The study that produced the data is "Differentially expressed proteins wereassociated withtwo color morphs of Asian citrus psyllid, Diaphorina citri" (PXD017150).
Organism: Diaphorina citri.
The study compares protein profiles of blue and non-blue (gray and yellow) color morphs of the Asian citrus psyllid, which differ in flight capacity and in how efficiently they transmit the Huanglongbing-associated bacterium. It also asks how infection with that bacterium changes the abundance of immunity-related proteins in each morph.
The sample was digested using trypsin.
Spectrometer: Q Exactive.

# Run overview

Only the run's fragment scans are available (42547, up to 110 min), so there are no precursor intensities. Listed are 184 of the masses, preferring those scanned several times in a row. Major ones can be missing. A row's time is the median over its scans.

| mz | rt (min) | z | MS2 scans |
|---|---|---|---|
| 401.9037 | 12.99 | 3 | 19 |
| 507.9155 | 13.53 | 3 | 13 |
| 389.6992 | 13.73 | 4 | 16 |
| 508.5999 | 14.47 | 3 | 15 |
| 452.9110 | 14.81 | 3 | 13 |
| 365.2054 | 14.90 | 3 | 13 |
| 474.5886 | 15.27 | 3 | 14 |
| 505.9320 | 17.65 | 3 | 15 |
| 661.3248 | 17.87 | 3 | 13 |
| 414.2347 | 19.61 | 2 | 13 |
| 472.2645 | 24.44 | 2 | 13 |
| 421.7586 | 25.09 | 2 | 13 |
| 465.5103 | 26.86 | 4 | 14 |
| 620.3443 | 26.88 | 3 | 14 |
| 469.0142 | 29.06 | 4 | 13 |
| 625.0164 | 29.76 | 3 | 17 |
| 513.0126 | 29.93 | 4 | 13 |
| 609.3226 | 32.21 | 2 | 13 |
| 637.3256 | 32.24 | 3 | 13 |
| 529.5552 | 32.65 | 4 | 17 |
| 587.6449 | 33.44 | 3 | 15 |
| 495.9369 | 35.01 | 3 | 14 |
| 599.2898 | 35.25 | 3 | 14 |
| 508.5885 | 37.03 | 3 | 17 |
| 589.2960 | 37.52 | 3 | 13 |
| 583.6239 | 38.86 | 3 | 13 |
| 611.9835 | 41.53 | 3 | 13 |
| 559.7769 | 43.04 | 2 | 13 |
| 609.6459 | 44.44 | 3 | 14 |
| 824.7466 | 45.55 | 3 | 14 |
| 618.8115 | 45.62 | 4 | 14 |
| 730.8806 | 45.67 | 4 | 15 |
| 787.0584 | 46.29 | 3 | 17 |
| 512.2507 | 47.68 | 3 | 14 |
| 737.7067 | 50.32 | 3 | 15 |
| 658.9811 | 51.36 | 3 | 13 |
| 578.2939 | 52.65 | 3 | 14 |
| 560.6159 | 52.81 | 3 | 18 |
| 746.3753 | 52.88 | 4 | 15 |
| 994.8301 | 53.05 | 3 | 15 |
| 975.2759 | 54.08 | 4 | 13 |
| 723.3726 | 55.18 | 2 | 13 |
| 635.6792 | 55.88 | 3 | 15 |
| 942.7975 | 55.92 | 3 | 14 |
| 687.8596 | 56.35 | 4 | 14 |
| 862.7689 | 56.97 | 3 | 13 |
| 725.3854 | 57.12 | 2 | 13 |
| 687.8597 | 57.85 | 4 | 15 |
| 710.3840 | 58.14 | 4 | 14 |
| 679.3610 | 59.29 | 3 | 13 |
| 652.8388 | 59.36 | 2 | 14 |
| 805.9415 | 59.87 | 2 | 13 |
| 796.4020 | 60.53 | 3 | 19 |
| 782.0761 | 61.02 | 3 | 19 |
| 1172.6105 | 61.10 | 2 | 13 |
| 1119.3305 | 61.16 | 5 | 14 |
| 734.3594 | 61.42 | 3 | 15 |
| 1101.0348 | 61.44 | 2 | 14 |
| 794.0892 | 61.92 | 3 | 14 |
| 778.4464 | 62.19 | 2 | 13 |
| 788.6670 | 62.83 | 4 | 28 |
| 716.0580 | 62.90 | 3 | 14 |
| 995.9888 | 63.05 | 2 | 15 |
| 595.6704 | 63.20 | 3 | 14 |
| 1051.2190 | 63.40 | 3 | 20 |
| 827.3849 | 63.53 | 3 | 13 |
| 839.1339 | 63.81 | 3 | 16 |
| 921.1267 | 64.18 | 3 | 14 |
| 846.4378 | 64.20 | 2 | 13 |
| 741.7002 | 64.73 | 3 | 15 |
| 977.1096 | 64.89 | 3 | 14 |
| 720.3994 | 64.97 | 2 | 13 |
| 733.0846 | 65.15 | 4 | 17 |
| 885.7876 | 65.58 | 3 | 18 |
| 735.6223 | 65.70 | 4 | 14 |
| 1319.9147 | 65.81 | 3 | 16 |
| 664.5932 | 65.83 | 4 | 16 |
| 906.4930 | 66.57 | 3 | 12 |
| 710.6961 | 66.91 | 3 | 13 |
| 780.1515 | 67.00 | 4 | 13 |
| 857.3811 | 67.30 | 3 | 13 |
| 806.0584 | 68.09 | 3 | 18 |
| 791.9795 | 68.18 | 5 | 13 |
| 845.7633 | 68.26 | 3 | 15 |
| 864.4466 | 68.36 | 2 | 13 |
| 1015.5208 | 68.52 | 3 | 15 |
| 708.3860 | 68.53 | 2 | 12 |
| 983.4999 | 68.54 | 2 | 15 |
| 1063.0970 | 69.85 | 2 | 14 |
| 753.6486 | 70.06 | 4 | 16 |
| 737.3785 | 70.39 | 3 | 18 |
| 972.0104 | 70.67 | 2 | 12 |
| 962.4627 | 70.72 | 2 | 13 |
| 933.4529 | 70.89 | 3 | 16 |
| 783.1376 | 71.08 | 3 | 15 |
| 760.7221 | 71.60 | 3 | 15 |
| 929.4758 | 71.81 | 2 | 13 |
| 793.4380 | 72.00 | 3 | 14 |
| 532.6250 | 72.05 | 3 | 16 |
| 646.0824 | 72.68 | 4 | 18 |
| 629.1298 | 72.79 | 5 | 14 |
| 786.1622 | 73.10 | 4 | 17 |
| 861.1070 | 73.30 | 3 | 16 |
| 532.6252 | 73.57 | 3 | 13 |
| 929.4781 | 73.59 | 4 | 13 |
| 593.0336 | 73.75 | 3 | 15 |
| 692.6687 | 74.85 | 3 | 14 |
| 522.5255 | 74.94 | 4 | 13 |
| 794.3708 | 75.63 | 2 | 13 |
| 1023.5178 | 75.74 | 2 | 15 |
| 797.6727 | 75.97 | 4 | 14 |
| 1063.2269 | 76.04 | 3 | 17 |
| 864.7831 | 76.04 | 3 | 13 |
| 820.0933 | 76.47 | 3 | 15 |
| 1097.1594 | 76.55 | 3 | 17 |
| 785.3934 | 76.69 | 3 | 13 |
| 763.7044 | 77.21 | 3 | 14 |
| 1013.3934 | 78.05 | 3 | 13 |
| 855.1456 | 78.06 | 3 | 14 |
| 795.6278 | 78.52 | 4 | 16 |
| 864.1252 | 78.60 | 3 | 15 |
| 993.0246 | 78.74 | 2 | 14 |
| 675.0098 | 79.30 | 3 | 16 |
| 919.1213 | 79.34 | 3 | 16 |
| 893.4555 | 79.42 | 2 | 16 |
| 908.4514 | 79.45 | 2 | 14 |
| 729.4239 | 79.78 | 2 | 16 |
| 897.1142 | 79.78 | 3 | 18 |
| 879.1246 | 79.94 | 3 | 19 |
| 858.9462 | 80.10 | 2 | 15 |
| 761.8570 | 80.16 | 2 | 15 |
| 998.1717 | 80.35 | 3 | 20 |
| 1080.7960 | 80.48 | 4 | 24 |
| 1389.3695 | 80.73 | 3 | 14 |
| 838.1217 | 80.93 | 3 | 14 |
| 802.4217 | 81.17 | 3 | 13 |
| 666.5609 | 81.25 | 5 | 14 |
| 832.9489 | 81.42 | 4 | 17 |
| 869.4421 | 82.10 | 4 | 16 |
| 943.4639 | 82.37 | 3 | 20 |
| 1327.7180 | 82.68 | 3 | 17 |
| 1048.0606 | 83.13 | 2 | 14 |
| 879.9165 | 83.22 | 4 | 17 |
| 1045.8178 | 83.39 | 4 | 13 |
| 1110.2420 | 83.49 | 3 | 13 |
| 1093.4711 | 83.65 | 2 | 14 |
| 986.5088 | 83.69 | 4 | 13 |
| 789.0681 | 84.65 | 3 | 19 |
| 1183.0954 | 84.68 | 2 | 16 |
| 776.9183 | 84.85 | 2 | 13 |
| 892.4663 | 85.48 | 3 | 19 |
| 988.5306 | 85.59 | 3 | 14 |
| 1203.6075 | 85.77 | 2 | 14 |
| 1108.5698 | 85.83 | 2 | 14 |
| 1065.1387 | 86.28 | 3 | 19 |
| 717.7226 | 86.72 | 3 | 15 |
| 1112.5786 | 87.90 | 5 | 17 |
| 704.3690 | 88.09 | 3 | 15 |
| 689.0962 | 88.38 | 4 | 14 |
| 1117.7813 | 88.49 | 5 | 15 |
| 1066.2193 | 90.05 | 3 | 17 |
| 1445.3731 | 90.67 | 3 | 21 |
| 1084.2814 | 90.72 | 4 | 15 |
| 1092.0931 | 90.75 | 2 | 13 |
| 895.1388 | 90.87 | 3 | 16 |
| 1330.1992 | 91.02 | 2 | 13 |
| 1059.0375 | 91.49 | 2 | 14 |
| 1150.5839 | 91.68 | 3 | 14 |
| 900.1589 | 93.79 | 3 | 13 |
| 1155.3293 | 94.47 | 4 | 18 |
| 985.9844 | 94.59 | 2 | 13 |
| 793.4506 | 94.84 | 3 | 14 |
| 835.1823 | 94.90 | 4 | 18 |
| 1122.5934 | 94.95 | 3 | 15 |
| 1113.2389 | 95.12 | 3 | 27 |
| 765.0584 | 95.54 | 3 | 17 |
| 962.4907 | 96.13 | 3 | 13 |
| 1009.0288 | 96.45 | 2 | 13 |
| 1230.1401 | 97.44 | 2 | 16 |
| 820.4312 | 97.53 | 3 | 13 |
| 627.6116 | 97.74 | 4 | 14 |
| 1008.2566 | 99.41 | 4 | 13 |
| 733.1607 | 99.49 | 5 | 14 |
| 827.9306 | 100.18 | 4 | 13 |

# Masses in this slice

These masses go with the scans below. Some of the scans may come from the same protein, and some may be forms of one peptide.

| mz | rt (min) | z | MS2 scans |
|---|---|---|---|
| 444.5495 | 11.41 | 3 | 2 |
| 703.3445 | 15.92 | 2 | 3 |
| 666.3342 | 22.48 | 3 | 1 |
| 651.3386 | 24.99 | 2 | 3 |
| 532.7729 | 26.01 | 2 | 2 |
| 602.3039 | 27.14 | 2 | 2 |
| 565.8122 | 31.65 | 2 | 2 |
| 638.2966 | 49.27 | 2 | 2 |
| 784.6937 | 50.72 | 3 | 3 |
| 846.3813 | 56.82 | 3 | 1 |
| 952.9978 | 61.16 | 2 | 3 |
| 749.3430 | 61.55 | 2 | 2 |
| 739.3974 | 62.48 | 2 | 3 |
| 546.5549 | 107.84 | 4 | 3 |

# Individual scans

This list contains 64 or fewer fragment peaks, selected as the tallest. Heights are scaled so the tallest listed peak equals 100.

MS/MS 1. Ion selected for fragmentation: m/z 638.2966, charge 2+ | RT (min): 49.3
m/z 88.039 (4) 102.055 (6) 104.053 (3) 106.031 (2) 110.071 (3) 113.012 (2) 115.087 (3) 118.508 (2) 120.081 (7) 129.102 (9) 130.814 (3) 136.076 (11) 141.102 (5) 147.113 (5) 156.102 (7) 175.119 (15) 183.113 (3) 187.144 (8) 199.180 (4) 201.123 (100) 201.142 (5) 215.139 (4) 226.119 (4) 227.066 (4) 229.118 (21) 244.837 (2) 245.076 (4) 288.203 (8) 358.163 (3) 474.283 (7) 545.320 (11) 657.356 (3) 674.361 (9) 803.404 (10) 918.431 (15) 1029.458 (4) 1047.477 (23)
First choice: DIEDEEAWIR 0.99
Explained peaks:
175.119  y1 +R
288.203  y2 +I
474.283  y3 +W
545.320  y4 +A
674.361  y5 +E
803.404  y6 +E
918.431  y7 +D
1047.477  y8 +E
229.118  b2 +DI
358.163  b3 +E
1029.458  y8-H2O
88.039  a1
201.123  a2
227.066  int(ED-H2O)
245.076  int(ED)
102.055  immonium E

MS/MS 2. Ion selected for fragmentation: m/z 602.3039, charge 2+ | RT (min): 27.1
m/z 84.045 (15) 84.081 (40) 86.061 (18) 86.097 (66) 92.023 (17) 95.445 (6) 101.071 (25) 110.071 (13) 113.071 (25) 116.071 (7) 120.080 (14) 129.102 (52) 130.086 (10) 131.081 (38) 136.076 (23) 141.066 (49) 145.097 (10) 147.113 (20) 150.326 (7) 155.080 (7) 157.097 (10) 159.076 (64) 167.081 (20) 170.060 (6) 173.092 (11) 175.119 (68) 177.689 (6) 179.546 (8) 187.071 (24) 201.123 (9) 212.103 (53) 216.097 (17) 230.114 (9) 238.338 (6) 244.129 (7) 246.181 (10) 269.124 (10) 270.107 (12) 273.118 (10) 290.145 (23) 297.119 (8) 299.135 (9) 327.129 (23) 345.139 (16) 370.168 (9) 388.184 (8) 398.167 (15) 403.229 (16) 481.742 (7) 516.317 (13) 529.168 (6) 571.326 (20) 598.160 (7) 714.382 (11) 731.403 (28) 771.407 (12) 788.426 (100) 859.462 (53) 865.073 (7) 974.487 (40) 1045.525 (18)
First choice: GTADAGQSLLDR 0.99
Explained peaks:
175.119  y1 +R
290.145  y2 +D
403.229  y3 +L
516.317  y4 +L
731.403  y6 +QS
788.426  y7 +G
859.462  y8 +A
974.487  y9 +D
1045.525  y10 +A
159.076  b2 +GT
230.114  b3 +A
345.139  b4 +D
273.118  y2-NH3
714.382  y6-NH3
141.066  b2-H2O
212.103  b3-H2O
327.129  b4-H2O
398.167  b5-H2O
131.081  a2
145.097  int(TA-CO)
155.080  int(TA-H2O)
173.092  int(TA)
187.071  int(AD)
201.123  int(SL)
216.097  int(QS)
84.045  immonium Q-NH3
86.097  immonium L/I
101.071  immonium Q

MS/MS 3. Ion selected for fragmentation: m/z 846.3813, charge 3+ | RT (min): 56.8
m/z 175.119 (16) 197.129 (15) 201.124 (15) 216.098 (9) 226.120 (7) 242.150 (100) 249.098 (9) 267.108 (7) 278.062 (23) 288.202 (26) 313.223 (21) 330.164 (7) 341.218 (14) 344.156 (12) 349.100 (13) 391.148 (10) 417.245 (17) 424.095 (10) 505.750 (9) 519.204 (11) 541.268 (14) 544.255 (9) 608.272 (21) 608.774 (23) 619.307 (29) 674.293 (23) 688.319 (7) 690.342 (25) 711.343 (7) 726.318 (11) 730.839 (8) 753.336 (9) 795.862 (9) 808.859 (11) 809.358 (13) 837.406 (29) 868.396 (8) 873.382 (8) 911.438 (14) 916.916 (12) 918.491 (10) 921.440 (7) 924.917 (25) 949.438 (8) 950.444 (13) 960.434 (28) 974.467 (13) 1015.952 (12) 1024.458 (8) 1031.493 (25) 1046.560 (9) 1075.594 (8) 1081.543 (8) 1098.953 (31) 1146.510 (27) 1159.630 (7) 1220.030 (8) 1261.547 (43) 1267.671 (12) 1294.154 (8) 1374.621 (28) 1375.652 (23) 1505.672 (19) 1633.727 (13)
First choice: VAAVC(+45.99)QASQQMIDDGHFASDEIR 0.99
Explained peaks:
175.119  y1 +R
288.202  y2 +I
417.245  y3 +E
619.307  y5 +SD
690.342  y6 +A
837.406  y7 +F
974.467  y8 +H
1031.493  y9 +G
1146.510  y10 +D
1261.547  y11 +D
1374.621  y12 +I
1505.672  y13 +M
753.336  y13^2
1633.727  y14 +Q
924.917  y16^2 +SQ
960.434  y17^2 +A
1024.458  y18^2 +Q
1098.953  y19^2 +C(+45.99)
242.150  b3 +VAA
341.218  b4 +V
808.859  y14-NH3^2
1015.952  y18-NH3^2
313.223  a4
216.098  int(SQ)
278.062  int(C(+45.99)Q)
344.156  int(SQQ)
349.100  int(C(+45.99)QA)
391.148  int(AAVC(+45.99))
809.358  y14-NH3^2 iso1

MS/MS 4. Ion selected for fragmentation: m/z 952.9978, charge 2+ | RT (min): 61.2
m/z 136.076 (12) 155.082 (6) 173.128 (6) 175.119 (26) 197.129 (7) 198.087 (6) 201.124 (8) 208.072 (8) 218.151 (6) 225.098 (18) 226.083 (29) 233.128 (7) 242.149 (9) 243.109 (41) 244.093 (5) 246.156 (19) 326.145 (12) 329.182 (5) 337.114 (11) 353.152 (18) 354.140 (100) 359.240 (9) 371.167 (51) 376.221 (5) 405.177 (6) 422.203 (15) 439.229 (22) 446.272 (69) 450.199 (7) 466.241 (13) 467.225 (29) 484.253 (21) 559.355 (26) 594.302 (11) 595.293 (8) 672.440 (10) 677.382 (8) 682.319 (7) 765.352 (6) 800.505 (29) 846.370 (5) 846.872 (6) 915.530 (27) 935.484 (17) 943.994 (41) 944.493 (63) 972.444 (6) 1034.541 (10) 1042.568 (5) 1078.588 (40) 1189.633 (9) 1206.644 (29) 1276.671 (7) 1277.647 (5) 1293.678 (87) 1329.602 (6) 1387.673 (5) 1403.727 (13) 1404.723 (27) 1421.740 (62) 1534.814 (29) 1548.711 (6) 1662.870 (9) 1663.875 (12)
First choice: QNQIQSQYDQLISLAR 0.99
Explained peaks:
175.119  y1 +R
246.156  y2 +A
359.240  y3 +L
446.272  y4 +S
559.355  y5 +I
672.440  y6 +L
800.505  y7 +Q
915.530  y8 +D
1078.588  y9 +Y
1206.644  y10 +Q
1293.678  y11 +S
1421.740  y12 +Q
1534.814  y13 +I
1662.870  y14 +Q
243.109  b2 +QN
371.167  b3 +Q
484.253  b4 +I
1403.727  y12-H2O
1404.723  y12-NH3
225.098  b2-H2O
226.083  b2-NH3
353.152  b3-H2O
354.140  b3-NH3
466.241  b4-H2O
467.225  b4-NH3
594.302  b5-H2O
682.319  b6-NH3
972.444  b8-H2O
1329.602  b11-NH3
943.994  parent-H2O^2
173.128  int(IS-CO)
201.124  int(IS)
242.149  int(QI)
244.093  int(DQ)
329.182  int(IQS)
136.076  immonium Y
944.493  parent-H2O^2 iso1
1663.875  y14 iso1

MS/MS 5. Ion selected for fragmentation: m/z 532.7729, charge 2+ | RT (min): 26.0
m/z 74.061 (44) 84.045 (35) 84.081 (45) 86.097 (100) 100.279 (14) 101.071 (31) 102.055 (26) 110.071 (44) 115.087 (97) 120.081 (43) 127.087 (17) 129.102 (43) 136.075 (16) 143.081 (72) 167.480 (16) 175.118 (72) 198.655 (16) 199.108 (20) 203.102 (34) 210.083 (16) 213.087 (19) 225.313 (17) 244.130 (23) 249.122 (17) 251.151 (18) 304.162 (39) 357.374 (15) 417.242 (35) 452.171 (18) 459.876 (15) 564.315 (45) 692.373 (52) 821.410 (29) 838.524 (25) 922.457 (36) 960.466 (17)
First choice: AATEQFLER 0.99
Explained peaks:
175.118  y1 +R
304.162  y2 +E
417.242  y3 +L
564.315  y4 +F
692.373  y5 +Q
821.410  y6 +E
922.457  y7 +T
143.081  b2 +AA
244.130  b3 +T
115.087  a2
74.061  immonium T
84.045  immonium E-H2O
86.097  immonium L/I
101.071  immonium Q
102.055  immonium E
120.081  immonium F

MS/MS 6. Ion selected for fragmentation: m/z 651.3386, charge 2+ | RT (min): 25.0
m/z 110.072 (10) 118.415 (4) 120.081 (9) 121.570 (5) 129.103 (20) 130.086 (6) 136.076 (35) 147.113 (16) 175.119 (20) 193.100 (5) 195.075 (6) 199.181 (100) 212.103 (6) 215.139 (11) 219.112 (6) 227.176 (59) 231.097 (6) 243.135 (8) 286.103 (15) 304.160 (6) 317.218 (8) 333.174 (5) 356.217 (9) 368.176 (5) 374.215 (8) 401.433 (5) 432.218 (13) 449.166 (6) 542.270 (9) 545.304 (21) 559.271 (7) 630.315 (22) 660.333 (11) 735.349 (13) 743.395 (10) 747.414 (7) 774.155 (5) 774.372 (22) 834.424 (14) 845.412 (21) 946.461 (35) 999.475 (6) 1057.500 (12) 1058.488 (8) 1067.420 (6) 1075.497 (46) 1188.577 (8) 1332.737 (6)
First choice: ILETANDIQER 0.99
Explained peaks:
175.119  y1 +R
304.160  y2 +E
432.218  y3 +Q
545.304  y4 +I
660.333  y5 +D
774.372  y6 +N
845.412  y7 +A
946.461  y8 +T
1075.497  y9 +E
1188.577  y10 +L
227.176  b2 +IL
356.217  b3 +E
1057.500  y9-H2O
1058.488  y9-NH3
199.181  a2
215.139  int(LE-CO)
231.097  int(ET)
243.135  int(LE)

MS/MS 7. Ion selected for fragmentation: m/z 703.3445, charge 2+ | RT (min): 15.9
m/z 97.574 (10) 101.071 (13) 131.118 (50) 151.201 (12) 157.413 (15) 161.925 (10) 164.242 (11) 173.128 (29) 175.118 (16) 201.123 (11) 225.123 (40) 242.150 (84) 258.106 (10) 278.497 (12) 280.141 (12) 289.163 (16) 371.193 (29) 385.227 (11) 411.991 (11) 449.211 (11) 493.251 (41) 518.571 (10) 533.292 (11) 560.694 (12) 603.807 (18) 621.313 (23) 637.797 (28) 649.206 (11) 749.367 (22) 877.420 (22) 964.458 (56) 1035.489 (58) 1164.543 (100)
First choice: LQEASQQQGFNR 0.99
Explained peaks:
175.118  y1 +R
289.163  y2 +N
493.251  y4 +GF
621.313  y5 +Q
749.367  y6 +Q
877.420  y7 +Q
964.458  y8 +S
1035.489  y9 +A
1164.543  y10 +E
242.150  b2 +LQ
371.193  b3 +E
637.797  y11-H2O^2
225.123  b2-NH3
258.106  int(QE)
101.071  immonium Q

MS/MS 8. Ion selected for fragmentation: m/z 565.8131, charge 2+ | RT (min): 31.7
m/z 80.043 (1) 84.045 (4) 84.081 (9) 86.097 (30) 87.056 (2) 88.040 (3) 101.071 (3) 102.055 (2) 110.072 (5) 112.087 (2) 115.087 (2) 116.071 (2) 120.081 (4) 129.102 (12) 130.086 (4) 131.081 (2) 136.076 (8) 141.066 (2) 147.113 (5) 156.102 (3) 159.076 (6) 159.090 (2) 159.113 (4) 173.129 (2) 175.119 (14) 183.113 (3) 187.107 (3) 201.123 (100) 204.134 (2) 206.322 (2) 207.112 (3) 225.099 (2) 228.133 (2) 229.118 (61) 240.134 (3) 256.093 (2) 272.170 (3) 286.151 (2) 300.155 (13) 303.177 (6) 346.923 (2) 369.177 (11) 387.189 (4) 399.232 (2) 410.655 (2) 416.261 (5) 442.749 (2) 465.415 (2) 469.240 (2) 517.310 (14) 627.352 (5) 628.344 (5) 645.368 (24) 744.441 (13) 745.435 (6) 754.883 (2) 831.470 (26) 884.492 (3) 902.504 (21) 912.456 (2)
First choice: DLASVQTLQR 0.99
Explained peaks:
175.119  y1 +R
303.177  y2 +Q
416.261  y3 +L
517.310  y4 +T
645.368  y5 +Q
744.441  y6 +V
831.470  y7 +S
902.504  y8 +A
229.118  b2 +DL
300.155  b3 +A
387.189  b4 +S
286.151  y2-NH3
399.232  y3-NH3
627.352  y5-H2O
628.344  y5-NH3
884.492  y8-H2O
442.749  y8-H2O^2
369.177  b4-H2O
88.040  a1
201.123  a2
131.081  int(AS-CO)
141.066  int(AS-H2O)
159.076  int(AS)
159.113  int(SV-CO)
187.107  int(SV)
228.133  int(VQ)
84.045  immonium Q-NH3
86.097  immonium L/I
101.071  immonium Q
112.087  immonium R-NH3

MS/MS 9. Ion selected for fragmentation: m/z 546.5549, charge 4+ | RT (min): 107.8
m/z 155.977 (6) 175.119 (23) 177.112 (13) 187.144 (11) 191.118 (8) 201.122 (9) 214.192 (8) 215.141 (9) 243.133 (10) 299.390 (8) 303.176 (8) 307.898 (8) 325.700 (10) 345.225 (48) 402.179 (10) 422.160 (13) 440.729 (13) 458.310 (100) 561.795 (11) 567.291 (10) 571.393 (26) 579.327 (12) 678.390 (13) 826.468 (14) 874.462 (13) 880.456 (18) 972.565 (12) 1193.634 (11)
First choice: KHEALVSDLEAFGNTILGLR 0.90
Explained peaks:
175.119  y1 +R
345.225  y3 +GL
458.310  y4 +L
571.393  y5 +I
579.327  b5
678.390  b6 +V
880.456  b8 +SD
440.729  b8^2
561.795  b10^2 +LE
1193.634  b11 +A
826.468  y8-NH3
972.565  y9-H2O
187.144  int(TI-CO)
215.141  int(TI)
243.133  int(LE)

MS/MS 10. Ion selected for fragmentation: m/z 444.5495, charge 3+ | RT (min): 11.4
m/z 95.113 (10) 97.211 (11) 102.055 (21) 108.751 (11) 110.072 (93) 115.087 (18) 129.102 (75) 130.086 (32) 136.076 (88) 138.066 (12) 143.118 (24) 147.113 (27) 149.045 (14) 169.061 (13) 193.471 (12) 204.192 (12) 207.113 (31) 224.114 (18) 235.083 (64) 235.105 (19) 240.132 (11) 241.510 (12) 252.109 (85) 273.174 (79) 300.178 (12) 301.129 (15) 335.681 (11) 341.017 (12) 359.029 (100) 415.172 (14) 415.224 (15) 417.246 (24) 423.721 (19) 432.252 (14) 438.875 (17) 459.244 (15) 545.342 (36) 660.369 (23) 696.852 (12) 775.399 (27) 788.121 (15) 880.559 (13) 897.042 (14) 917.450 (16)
First choice: NHYAADDIREK 0.99
Explained peaks:
147.113  y1 +K
432.252  y3 +RE
545.342  y4 +I
273.174  y4^2
660.369  y5 +D
775.399  y6 +D
423.721  y7^2 +A
459.244  y8^2 +A
252.109  b2 +NH
415.172  b3 +Y
129.102  y1-H2O
130.086  y1-NH3
415.224  y3-NH3
235.083  b2-NH3
224.114  a2
438.875  parent-NH3^3
301.129  int(HY)
102.055  immonium E
110.072  immonium H
136.076  immonium Y

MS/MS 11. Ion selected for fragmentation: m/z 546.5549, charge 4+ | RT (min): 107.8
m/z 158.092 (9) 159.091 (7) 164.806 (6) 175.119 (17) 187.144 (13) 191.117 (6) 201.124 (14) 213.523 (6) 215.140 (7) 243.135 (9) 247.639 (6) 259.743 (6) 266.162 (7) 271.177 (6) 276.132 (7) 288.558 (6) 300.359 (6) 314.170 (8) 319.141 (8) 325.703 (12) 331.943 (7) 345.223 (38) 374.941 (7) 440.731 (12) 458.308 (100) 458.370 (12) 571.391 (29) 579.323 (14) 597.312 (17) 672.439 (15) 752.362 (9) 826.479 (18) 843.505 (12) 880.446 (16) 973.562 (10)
The same precursor as scan 9 and at about the same time. The peaks in common include that scan's b5, b8, b8^2, y1, y3, y4 and y5.
First choice: KHEALVSDLEAFGNTILGLR 0.90
Explained peaks:
175.119  y1 +R
345.223  y3 +GL
458.308  y4 +L
571.391  y5 +I
672.439  y6 +T
843.505  y8 +GN
266.162  b2 +KH
579.323  b5 +EAL
880.446  b8 +VSD
440.731  b8^2
597.312  b11^2 +LEA
158.092  y1-NH3
271.177  y2-NH3
826.479  y8-NH3
187.144  int(TI-CO)
215.140  int(TI)
243.135  int(LE)
276.132  int(AFG)
314.170  int(EAL)
319.141  int(FGN)

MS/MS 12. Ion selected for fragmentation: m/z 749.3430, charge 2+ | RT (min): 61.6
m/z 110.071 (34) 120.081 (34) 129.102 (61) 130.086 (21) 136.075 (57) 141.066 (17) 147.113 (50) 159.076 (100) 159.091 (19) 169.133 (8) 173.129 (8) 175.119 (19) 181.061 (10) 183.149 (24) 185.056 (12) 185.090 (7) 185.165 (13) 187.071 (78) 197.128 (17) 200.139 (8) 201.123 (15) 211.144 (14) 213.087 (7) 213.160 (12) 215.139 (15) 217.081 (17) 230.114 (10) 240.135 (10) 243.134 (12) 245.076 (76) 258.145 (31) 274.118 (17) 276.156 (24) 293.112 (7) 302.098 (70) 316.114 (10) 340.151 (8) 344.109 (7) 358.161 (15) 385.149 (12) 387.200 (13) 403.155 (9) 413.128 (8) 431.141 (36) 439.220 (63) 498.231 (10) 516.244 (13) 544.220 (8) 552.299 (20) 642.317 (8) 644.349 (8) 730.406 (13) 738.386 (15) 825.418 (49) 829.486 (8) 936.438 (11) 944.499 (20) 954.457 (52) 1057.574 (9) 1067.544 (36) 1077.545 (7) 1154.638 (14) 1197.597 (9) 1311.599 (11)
First choice: DADELESWIYEK 0.99
Explained peaks:
147.113  y1 +K
276.156  y2 +E
439.220  y3 +Y
552.299  y4 +I
738.386  y5 +W
825.418  y6 +S
954.457  y7 +E
1067.544  y8 +L
1311.599  y10 +DE
187.071  b2 +DA
302.098  b3 +D
431.141  b4 +E
544.220  b5 +L
129.102  y1-H2O
130.086  y1-NH3
258.145  y2-H2O
936.438  y7-H2O
413.128  b4-H2O
159.076  a2
215.139  int(EL-CO)
217.081  int(ES)
243.134  int(EL)
245.076  int(DE)
274.118  int(SW)
293.112  int(YE)
316.114  int(ADE)
340.151  int(DEL-H2O)
358.161  int(DEL)
387.200  int(SWI)
516.244  int(LESW)
136.075  immonium Y
159.091  immonium W

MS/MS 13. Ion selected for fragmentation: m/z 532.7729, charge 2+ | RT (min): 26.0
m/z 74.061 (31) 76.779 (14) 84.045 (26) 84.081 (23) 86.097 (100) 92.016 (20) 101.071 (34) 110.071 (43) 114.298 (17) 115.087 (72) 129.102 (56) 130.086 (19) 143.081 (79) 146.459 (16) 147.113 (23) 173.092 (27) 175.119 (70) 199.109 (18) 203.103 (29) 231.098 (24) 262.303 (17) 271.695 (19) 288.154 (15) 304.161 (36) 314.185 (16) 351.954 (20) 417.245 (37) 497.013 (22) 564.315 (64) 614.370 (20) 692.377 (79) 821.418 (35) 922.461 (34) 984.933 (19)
Same precursor as scan 5 and at about the same time. Shared peaks include that scan's b2, y1, y2, y3, y4, y5, y6 and y7.
First choice: AATEQFLER 0.99
Explained peaks:
175.119  y1 +R
304.161  y2 +E
417.245  y3 +L
564.315  y4 +F
692.377  y5 +Q
821.418  y6 +E
922.461  y7 +T
143.081  b2 +AA
115.087  a2
173.092  int(AT)
203.103  int(TE-CO)
231.098  int(TE)
74.061  immonium T
84.045  immonium E-H2O
86.097  immonium L/I
101.071  immonium Q

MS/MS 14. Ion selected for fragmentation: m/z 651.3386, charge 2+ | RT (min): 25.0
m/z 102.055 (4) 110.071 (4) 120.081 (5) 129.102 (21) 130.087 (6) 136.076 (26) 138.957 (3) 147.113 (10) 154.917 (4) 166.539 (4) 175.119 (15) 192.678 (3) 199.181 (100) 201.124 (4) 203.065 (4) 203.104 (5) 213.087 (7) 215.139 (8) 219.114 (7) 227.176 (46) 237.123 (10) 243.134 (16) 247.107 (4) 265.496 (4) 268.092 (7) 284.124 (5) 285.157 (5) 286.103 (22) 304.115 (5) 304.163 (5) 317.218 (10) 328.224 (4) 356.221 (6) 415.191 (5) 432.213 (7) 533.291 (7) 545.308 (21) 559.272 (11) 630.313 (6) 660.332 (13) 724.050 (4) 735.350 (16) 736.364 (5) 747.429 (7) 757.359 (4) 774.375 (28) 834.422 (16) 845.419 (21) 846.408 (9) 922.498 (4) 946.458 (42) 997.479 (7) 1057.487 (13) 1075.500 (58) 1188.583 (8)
The same precursor as scan 6 and at about the same time. Recurring here: that scan's y3, y4, y5, y6, y7, y8, y9 and y10.
First choice: ILETANDIQER 0.99
Explained peaks:
175.119  y1 +R
304.163  y2 +E
432.213  y3 +Q
545.308  y4 +I
660.332  y5 +D
774.375  y6 +N
845.419  y7 +A
946.458  y8 +T
1075.500  y9 +E
1188.583  y10 +L
227.176  b2 +IL
356.221  b3 +E
757.359  b7
415.191  y3-NH3
1057.487  y9-H2O
199.181  a2
328.224  a3
215.139  int(LE-CO)
243.134  int(LE)
102.055  immonium E

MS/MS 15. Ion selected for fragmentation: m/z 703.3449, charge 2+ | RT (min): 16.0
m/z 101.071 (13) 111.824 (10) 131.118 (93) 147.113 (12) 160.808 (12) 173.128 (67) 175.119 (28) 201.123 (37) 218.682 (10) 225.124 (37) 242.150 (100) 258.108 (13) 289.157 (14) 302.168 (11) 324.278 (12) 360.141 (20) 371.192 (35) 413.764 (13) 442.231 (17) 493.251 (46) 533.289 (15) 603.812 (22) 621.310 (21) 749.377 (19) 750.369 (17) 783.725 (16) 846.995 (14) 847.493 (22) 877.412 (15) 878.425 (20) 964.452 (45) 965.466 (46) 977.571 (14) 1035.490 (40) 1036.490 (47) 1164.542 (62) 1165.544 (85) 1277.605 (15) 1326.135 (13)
The same precursor as scan 7 and at about the same time. Recurring here: that scan's y2, y4, y5, y6, y7, y8, y9 and y10.
First choice: LQEASQQQGFNR 0.99
Explained peaks:
175.119  y1 +R
289.157  y2 +N
493.251  y4 +GF
621.310  y5 +Q
749.377  y6 +Q
877.412  y7 +Q
964.452  y8 +S
1035.490  y9 +A
1164.542  y10 +E
242.150  b2 +LQ
371.192  b3 +E
442.231  b4 +A
225.124  b2-NH3
258.108  int(QE)
101.071  immonium Q
1036.490  y9 iso1
1165.544  y10 iso1

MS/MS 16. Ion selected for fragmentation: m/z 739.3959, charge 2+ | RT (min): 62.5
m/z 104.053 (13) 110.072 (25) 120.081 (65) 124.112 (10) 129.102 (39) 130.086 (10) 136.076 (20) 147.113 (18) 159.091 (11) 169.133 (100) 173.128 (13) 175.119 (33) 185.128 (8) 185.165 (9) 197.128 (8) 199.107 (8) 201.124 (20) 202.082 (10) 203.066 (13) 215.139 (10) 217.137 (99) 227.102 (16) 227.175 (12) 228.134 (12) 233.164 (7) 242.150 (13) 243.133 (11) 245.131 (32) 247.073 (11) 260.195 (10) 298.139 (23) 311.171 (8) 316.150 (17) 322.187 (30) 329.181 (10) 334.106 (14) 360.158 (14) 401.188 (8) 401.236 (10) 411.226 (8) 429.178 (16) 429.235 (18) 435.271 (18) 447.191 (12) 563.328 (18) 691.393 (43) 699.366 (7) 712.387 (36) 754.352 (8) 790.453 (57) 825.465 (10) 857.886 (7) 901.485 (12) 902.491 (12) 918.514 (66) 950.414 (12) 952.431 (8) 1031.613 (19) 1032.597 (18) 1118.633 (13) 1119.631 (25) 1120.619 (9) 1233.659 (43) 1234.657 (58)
First choice: LMDSLQVQQLFR 0.99
Explained peaks:
175.119  y1 +R
322.187  y2 +F
435.271  y3 +L
563.328  y4 +Q
691.393  y5 +Q
790.453  y6 +V
918.514  y7 +Q
1118.633  y9 +SL
1233.659  y10 +D
245.131  b2 +LM
360.158  b3 +D
447.191  b4 +S
901.485  y7-NH3
429.178  b4-H2O
217.137  a2
173.128  int(SL-CO)
201.124  int(SL)
203.066  int(DS)
228.134  int(QV)
242.150  int(LQ)
247.073  int(MD)
298.139  int(DSL-H2O)
311.171  int(SLQ-H2O)
316.150  int(DSL)
329.181  int(SLQ)
334.106  int(MDS)
104.053  immonium M
120.081  immonium F
902.491  y7-NH3 iso1
1234.657  y10 iso1

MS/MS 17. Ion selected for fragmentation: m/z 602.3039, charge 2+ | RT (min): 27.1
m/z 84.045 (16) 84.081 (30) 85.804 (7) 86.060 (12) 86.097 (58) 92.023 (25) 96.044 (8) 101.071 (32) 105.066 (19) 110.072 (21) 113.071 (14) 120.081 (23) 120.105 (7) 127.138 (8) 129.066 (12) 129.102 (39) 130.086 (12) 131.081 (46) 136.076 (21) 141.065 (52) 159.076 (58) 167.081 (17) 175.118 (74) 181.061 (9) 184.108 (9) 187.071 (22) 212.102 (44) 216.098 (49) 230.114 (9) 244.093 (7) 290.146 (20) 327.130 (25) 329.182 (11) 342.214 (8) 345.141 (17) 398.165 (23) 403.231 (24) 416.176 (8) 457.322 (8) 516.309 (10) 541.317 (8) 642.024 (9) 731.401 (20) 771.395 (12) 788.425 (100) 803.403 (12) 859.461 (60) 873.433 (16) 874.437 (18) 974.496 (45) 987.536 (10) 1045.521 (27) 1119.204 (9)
Same precursor as scan 2 and at about the same time. Recurring here: scan 2's y2, y3, y4, y6, y7, y8, y9 and y10.
First choice: GTADAGQSLLDR 0.99
Explained peaks:
175.118  y1 +R
290.146  y2 +D
403.231  y3 +L
516.309  y4 +L
731.401  y6 +QS
788.425  y7 +G
859.461  y8 +A
974.496  y9 +D
1045.521  y10 +A
159.076  b2 +GT
230.114  b3 +A
345.141  b4 +D
416.176  b5 +A
771.395  y7-NH3
141.065  b2-H2O
212.102  b3-H2O
327.130  b4-H2O
398.165  b5-H2O
131.081  a2
129.066  int(AG)
187.071  int(AD)
216.098  int(QS)
244.093  int(DAG)
329.182  int(QSL)
84.045  immonium Q-NH3
86.097  immonium L/I
101.071  immonium Q

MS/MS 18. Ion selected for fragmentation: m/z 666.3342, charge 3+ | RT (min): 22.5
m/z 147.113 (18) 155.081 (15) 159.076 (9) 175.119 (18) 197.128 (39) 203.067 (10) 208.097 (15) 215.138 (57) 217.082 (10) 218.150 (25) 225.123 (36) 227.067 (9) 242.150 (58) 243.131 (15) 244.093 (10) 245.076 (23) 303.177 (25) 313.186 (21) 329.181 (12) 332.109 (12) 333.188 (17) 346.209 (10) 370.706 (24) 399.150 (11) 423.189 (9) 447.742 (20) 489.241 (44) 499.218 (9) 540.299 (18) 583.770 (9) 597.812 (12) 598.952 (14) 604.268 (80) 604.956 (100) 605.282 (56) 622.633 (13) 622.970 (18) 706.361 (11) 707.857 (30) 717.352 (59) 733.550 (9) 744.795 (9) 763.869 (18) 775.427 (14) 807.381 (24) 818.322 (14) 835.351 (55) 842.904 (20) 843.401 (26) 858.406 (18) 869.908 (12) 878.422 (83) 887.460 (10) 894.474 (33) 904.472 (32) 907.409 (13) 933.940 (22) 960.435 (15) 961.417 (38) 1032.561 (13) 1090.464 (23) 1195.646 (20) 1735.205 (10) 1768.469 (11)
First choice: LQAASDESYKETTNLQAK 0.99
Explained peaks:
147.113  y1 +K
218.150  y2 +A
346.209  y3 +Q
775.427  y7
904.472  y8 +E
1032.561  y9 +K
706.361  y12^2 +ESY
763.869  y13^2 +D
807.381  y14^2 +S
842.904  y15^2 +A
878.422  y16^2 +A
242.150  b2 +LQ
313.186  b3 +A
329.181  y3-NH3
869.908  y16-NH3^2
933.940  y17-NH3^2
225.123  b2-NH3
332.109  int(SDE)
843.401  y15^2 iso1

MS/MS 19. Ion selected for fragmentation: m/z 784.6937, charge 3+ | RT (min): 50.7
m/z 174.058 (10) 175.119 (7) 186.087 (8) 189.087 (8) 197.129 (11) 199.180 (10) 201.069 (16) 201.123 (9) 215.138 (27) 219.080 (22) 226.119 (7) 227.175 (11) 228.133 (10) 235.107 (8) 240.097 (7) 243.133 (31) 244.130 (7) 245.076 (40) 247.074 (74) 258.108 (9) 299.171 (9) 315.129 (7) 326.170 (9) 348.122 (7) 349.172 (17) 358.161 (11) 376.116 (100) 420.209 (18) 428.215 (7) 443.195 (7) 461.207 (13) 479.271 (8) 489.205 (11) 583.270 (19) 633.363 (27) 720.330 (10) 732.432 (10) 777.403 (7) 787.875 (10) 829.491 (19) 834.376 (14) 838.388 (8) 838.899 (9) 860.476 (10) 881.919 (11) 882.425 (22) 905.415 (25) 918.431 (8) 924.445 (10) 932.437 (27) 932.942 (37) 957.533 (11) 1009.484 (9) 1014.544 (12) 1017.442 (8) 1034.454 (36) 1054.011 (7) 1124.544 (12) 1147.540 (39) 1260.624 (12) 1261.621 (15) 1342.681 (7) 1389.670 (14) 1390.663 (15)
First choice: MDEITSTGQELLEANHYASDK 0.99
Explained peaks:
349.172  y3 +SDK
420.209  y4 +A
583.270  y5 +Y
720.330  y6 +H
834.376  y7 +N
905.415  y8 +A
1034.454  y9 +E
1147.540  y10 +L
1260.624  y11 +L
1389.670  y12 +E
787.875  y14^2 +GQ
838.388  y15^2 +T
881.919  y16^2 +S
932.437  y17^2 +T
247.074  b2 +MD
376.116  b3 +E
489.205  b4 +I
244.130  y2-H2O
1017.442  y9-NH3
219.080  a2
348.122  a3
461.207  a4
186.087  int(GQ)
189.087  int(TS)
197.129  int(IT-H2O)
199.180  int(LL-CO)
215.138  int(IT)
227.175  int(LL)
235.107  int(YA)
240.097  int(QE-H2O)
243.133  int(EI)
245.076  int(DE)
258.108  int(QE)
315.129  int(GQE)
358.161  int(DEI)
428.215  int(GQEL)
882.425  y16^2 iso1
932.942  y17^2 iso1
1261.621  y11 iso1
1390.663  y12 iso1

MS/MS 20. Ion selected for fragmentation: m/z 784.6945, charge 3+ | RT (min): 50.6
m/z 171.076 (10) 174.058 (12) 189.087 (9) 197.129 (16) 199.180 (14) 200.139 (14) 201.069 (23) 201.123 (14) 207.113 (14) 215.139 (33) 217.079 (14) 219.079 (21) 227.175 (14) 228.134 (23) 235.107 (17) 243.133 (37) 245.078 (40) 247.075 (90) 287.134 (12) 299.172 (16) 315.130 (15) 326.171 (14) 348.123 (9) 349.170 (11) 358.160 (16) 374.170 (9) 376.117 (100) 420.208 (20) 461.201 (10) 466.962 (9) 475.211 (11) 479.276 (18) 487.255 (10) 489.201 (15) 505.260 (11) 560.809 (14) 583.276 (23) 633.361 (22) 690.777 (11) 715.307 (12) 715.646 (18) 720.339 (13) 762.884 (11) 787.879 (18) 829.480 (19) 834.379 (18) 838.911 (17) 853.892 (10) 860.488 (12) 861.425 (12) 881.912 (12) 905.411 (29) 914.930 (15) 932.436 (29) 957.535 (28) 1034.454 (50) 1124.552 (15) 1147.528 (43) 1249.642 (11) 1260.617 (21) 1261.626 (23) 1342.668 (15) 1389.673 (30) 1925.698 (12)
The same precursor as scan 19 and at about the same time. Recurring here: that scan's y8, y9, y10, y11, y12, y14^2, y16^2 and y17^2.
First choice: MDEITSTGQELLEANHYASDK 0.99
Explained peaks:
349.170  y3 +SDK
420.208  y4 +A
583.276  y5 +Y
720.339  y6 +H
834.379  y7 +N
905.411  y8 +A
1034.454  y9 +E
1147.528  y10 +L
1260.617  y11 +L
1389.673  y12 +E
787.879  y14^2 +GQ
881.912  y16^2 +ST
932.436  y17^2 +T
247.075  b2 +MD
376.117  b3 +E
489.201  b4 +I
219.079  a2
348.123  a3
171.076  int(TS-H2O)
189.087  int(TS)
197.129  int(IT-H2O)
199.180  int(LL-CO)
207.113  int(YA-CO)
215.139  int(IT)
217.079  int(DE-CO)
227.175  int(LL)
235.107  int(YA)
243.133  int(EI)
245.078  int(DE)
287.134  int(TGQ)
315.130  int(GQE)
358.160  int(DEI)
374.170  int(STGQ)
1261.626  y11 iso1

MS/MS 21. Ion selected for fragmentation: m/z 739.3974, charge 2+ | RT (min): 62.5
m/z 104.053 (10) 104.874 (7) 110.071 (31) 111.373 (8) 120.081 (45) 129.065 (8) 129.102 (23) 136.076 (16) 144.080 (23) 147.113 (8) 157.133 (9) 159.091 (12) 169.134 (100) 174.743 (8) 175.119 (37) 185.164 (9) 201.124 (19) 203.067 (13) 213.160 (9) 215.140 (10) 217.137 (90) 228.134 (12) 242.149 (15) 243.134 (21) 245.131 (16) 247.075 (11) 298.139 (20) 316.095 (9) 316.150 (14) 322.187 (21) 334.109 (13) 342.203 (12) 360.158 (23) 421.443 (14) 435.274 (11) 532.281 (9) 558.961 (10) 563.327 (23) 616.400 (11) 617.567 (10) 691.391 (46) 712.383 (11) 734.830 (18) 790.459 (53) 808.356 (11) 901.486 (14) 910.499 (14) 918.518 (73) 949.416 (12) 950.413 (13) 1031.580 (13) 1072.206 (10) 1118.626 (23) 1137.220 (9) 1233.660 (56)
The same precursor as scan 16 and at about the same time. Recurring here: scan 16's y2, y3, y4, y5, y6, y7, y9 and y10.
First choice: LMDSLQVQQLFR 0.99
Explained peaks:
175.119  y1 +R
322.187  y2 +F
435.274  y3 +L
563.327  y4 +Q
691.391  y5 +Q
790.459  y6 +V
918.518  y7 +Q
1031.580  y8 +L
1118.626  y9 +S
1233.660  y10 +D
245.131  b2 +LM
360.158  b3 +D
901.486  y7-NH3
217.137  a2
201.124  int(SL)
203.067  int(DS)
228.134  int(QV)
242.149  int(LQ)
247.075  int(MD)
298.139  int(DSL-H2O)
316.095  int(MDS-H2O)
316.150  int(DSL)
334.109  int(MDS)
104.053  immonium M
120.081  immonium F

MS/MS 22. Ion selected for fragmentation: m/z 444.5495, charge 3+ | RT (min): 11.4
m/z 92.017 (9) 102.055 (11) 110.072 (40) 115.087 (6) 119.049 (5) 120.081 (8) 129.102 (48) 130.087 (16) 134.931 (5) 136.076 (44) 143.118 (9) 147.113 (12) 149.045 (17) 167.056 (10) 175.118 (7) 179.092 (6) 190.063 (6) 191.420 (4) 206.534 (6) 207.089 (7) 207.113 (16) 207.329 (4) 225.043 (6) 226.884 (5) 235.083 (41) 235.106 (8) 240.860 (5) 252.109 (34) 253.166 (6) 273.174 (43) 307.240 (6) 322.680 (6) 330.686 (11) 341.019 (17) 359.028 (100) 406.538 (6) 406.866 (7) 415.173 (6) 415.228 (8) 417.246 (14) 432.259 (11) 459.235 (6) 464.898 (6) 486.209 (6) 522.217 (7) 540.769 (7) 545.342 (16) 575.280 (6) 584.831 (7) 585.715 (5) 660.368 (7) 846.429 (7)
Same precursor as scan 10 and at about the same time. The peaks in common include scan 10's b2, b3, y1, y3, y4, y4^2, y5 and y8^2.
First choice: NHYAADDIREK 0.99
Explained peaks:
147.113  y1 +K
432.259  y3 +RE
545.342  y4 +I
273.174  y4^2
660.368  y5 +D
330.686  y5^2
846.429  y7 +AD
459.235  y8^2 +A
540.769  y9^2 +Y
406.538  y10^3 +H
252.109  b2 +NH
415.173  b3 +Y
486.209  b4 +A
129.102  y1-H2O
130.087  y1-NH3
415.228  y3-NH3
235.083  b2-NH3
207.113  int(YA-CO)
235.106  int(YA)
102.055  immonium E
110.072  immonium H
136.076  immonium Y

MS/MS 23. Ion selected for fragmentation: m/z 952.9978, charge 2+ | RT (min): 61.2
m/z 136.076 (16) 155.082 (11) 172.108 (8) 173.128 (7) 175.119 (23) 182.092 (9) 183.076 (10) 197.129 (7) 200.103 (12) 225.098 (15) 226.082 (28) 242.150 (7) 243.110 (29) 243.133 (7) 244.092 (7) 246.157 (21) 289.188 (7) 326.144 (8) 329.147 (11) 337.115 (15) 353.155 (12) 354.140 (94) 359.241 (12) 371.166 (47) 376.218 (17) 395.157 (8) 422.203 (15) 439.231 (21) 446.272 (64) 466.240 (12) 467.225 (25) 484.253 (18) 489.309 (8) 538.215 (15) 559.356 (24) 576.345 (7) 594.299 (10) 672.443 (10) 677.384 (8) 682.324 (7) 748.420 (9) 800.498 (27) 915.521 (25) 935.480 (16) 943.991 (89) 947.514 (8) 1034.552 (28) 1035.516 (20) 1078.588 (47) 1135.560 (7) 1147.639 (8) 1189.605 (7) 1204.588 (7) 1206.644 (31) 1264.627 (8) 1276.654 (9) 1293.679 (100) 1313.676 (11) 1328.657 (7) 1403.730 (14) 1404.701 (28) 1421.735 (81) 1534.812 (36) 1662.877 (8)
The same precursor as scan 4 and at about the same time. Recurring here: scan 4's y7, y8, y9, y10, y11, y12, y13 and y14.
First choice: QNQIQSQYDQLISLAR 0.99
Explained peaks:
175.119  y1 +R
246.157  y2 +A
359.241  y3 +L
446.272  y4 +S
559.356  y5 +I
672.443  y6 +L
800.498  y7 +Q
915.521  y8 +D
1078.588  y9 +Y
1206.644  y10 +Q
1293.679  y11 +S
1421.735  y12 +Q
1534.812  y13 +I
1662.877  y14 +Q
243.110  b2 +QN
371.166  b3 +Q
484.253  b4 +I
1189.605  y10-NH3
1276.654  y11-NH3
1403.730  y12-H2O
1404.701  y12-NH3
225.098  b2-H2O
226.082  b2-NH3
353.155  b3-H2O
354.140  b3-NH3
466.240  b4-H2O
467.225  b4-NH3
594.299  b5-H2O
682.324  b6-NH3
943.991  parent-H2O^2
242.150  int(QI)
244.092  int(DQ)
136.076  immonium Y

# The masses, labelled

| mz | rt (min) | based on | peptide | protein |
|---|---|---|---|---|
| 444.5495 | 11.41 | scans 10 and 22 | NHYAADDIREK | Spectrin alpha chain (A0A1S3DD98) |
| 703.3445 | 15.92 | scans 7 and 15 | LQEASQQQGFNR | Spectrin alpha chain (A0A1S3DD98) |
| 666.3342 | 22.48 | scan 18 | LQAASDESYKETTNLQAK | Spectrin alpha chain (A0A1S3DD98) |
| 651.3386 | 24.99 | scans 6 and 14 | ILETANDIQER | Spectrin alpha chain (A0A1S3DD98) |
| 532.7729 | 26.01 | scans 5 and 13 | AATEQFLER | Spectrin alpha chain (A0A1S3DD98) |
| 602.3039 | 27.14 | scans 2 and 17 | GTADAGQSLLDR | Spectrin alpha chain (A0A1S3DD98) |
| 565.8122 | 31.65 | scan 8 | DLASVQTLQR | Spectrin alpha chain (A0A1S3DD98) |
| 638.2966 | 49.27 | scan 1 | DIEDEEAWIR | Spectrin alpha chain (A0A1S3DD98) |
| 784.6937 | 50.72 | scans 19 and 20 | MDEITSTGQELLEANHYASDK | Spectrin alpha chain (A0A1S3DD98) |
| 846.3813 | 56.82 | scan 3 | VAAVC(+45.99)QASQQMIDDGHFASDEIR | Spectrin alpha chain (A0A1S3DD98) |
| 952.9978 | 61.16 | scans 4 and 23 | QNQIQSQYDQLISLAR | Spectrin alpha chain (A0A1S3DD98) |
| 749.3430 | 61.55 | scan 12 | DADELESWIYEK | Spectrin alpha chain (A0A1S3DD98) |
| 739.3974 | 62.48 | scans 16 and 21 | LMDSLQVQQLFR | Spectrin alpha chain (A0A1S3DD98) |
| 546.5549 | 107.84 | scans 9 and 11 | KHEALVSDLEAFGNTILGLR | Spectrin alpha chain (A0A1S3DD98) |

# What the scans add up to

- Scans 1, 2, 3, 4, 5, 6, 7, 8, 9, 10, 11, 12, 13, 14, 15, 16, 17, 18, 19, 20, 21, 22 and 23: 14 peptides of Spectrin alpha chain (LOC103516242, A0A1S3DD98). These scans cover residues 11-21, 55-84, 289-298, 422-444, 631-651, 677-688, 742-750, 783-804, 843-865, 934-953 and 1048-1063 of its 2414 residues.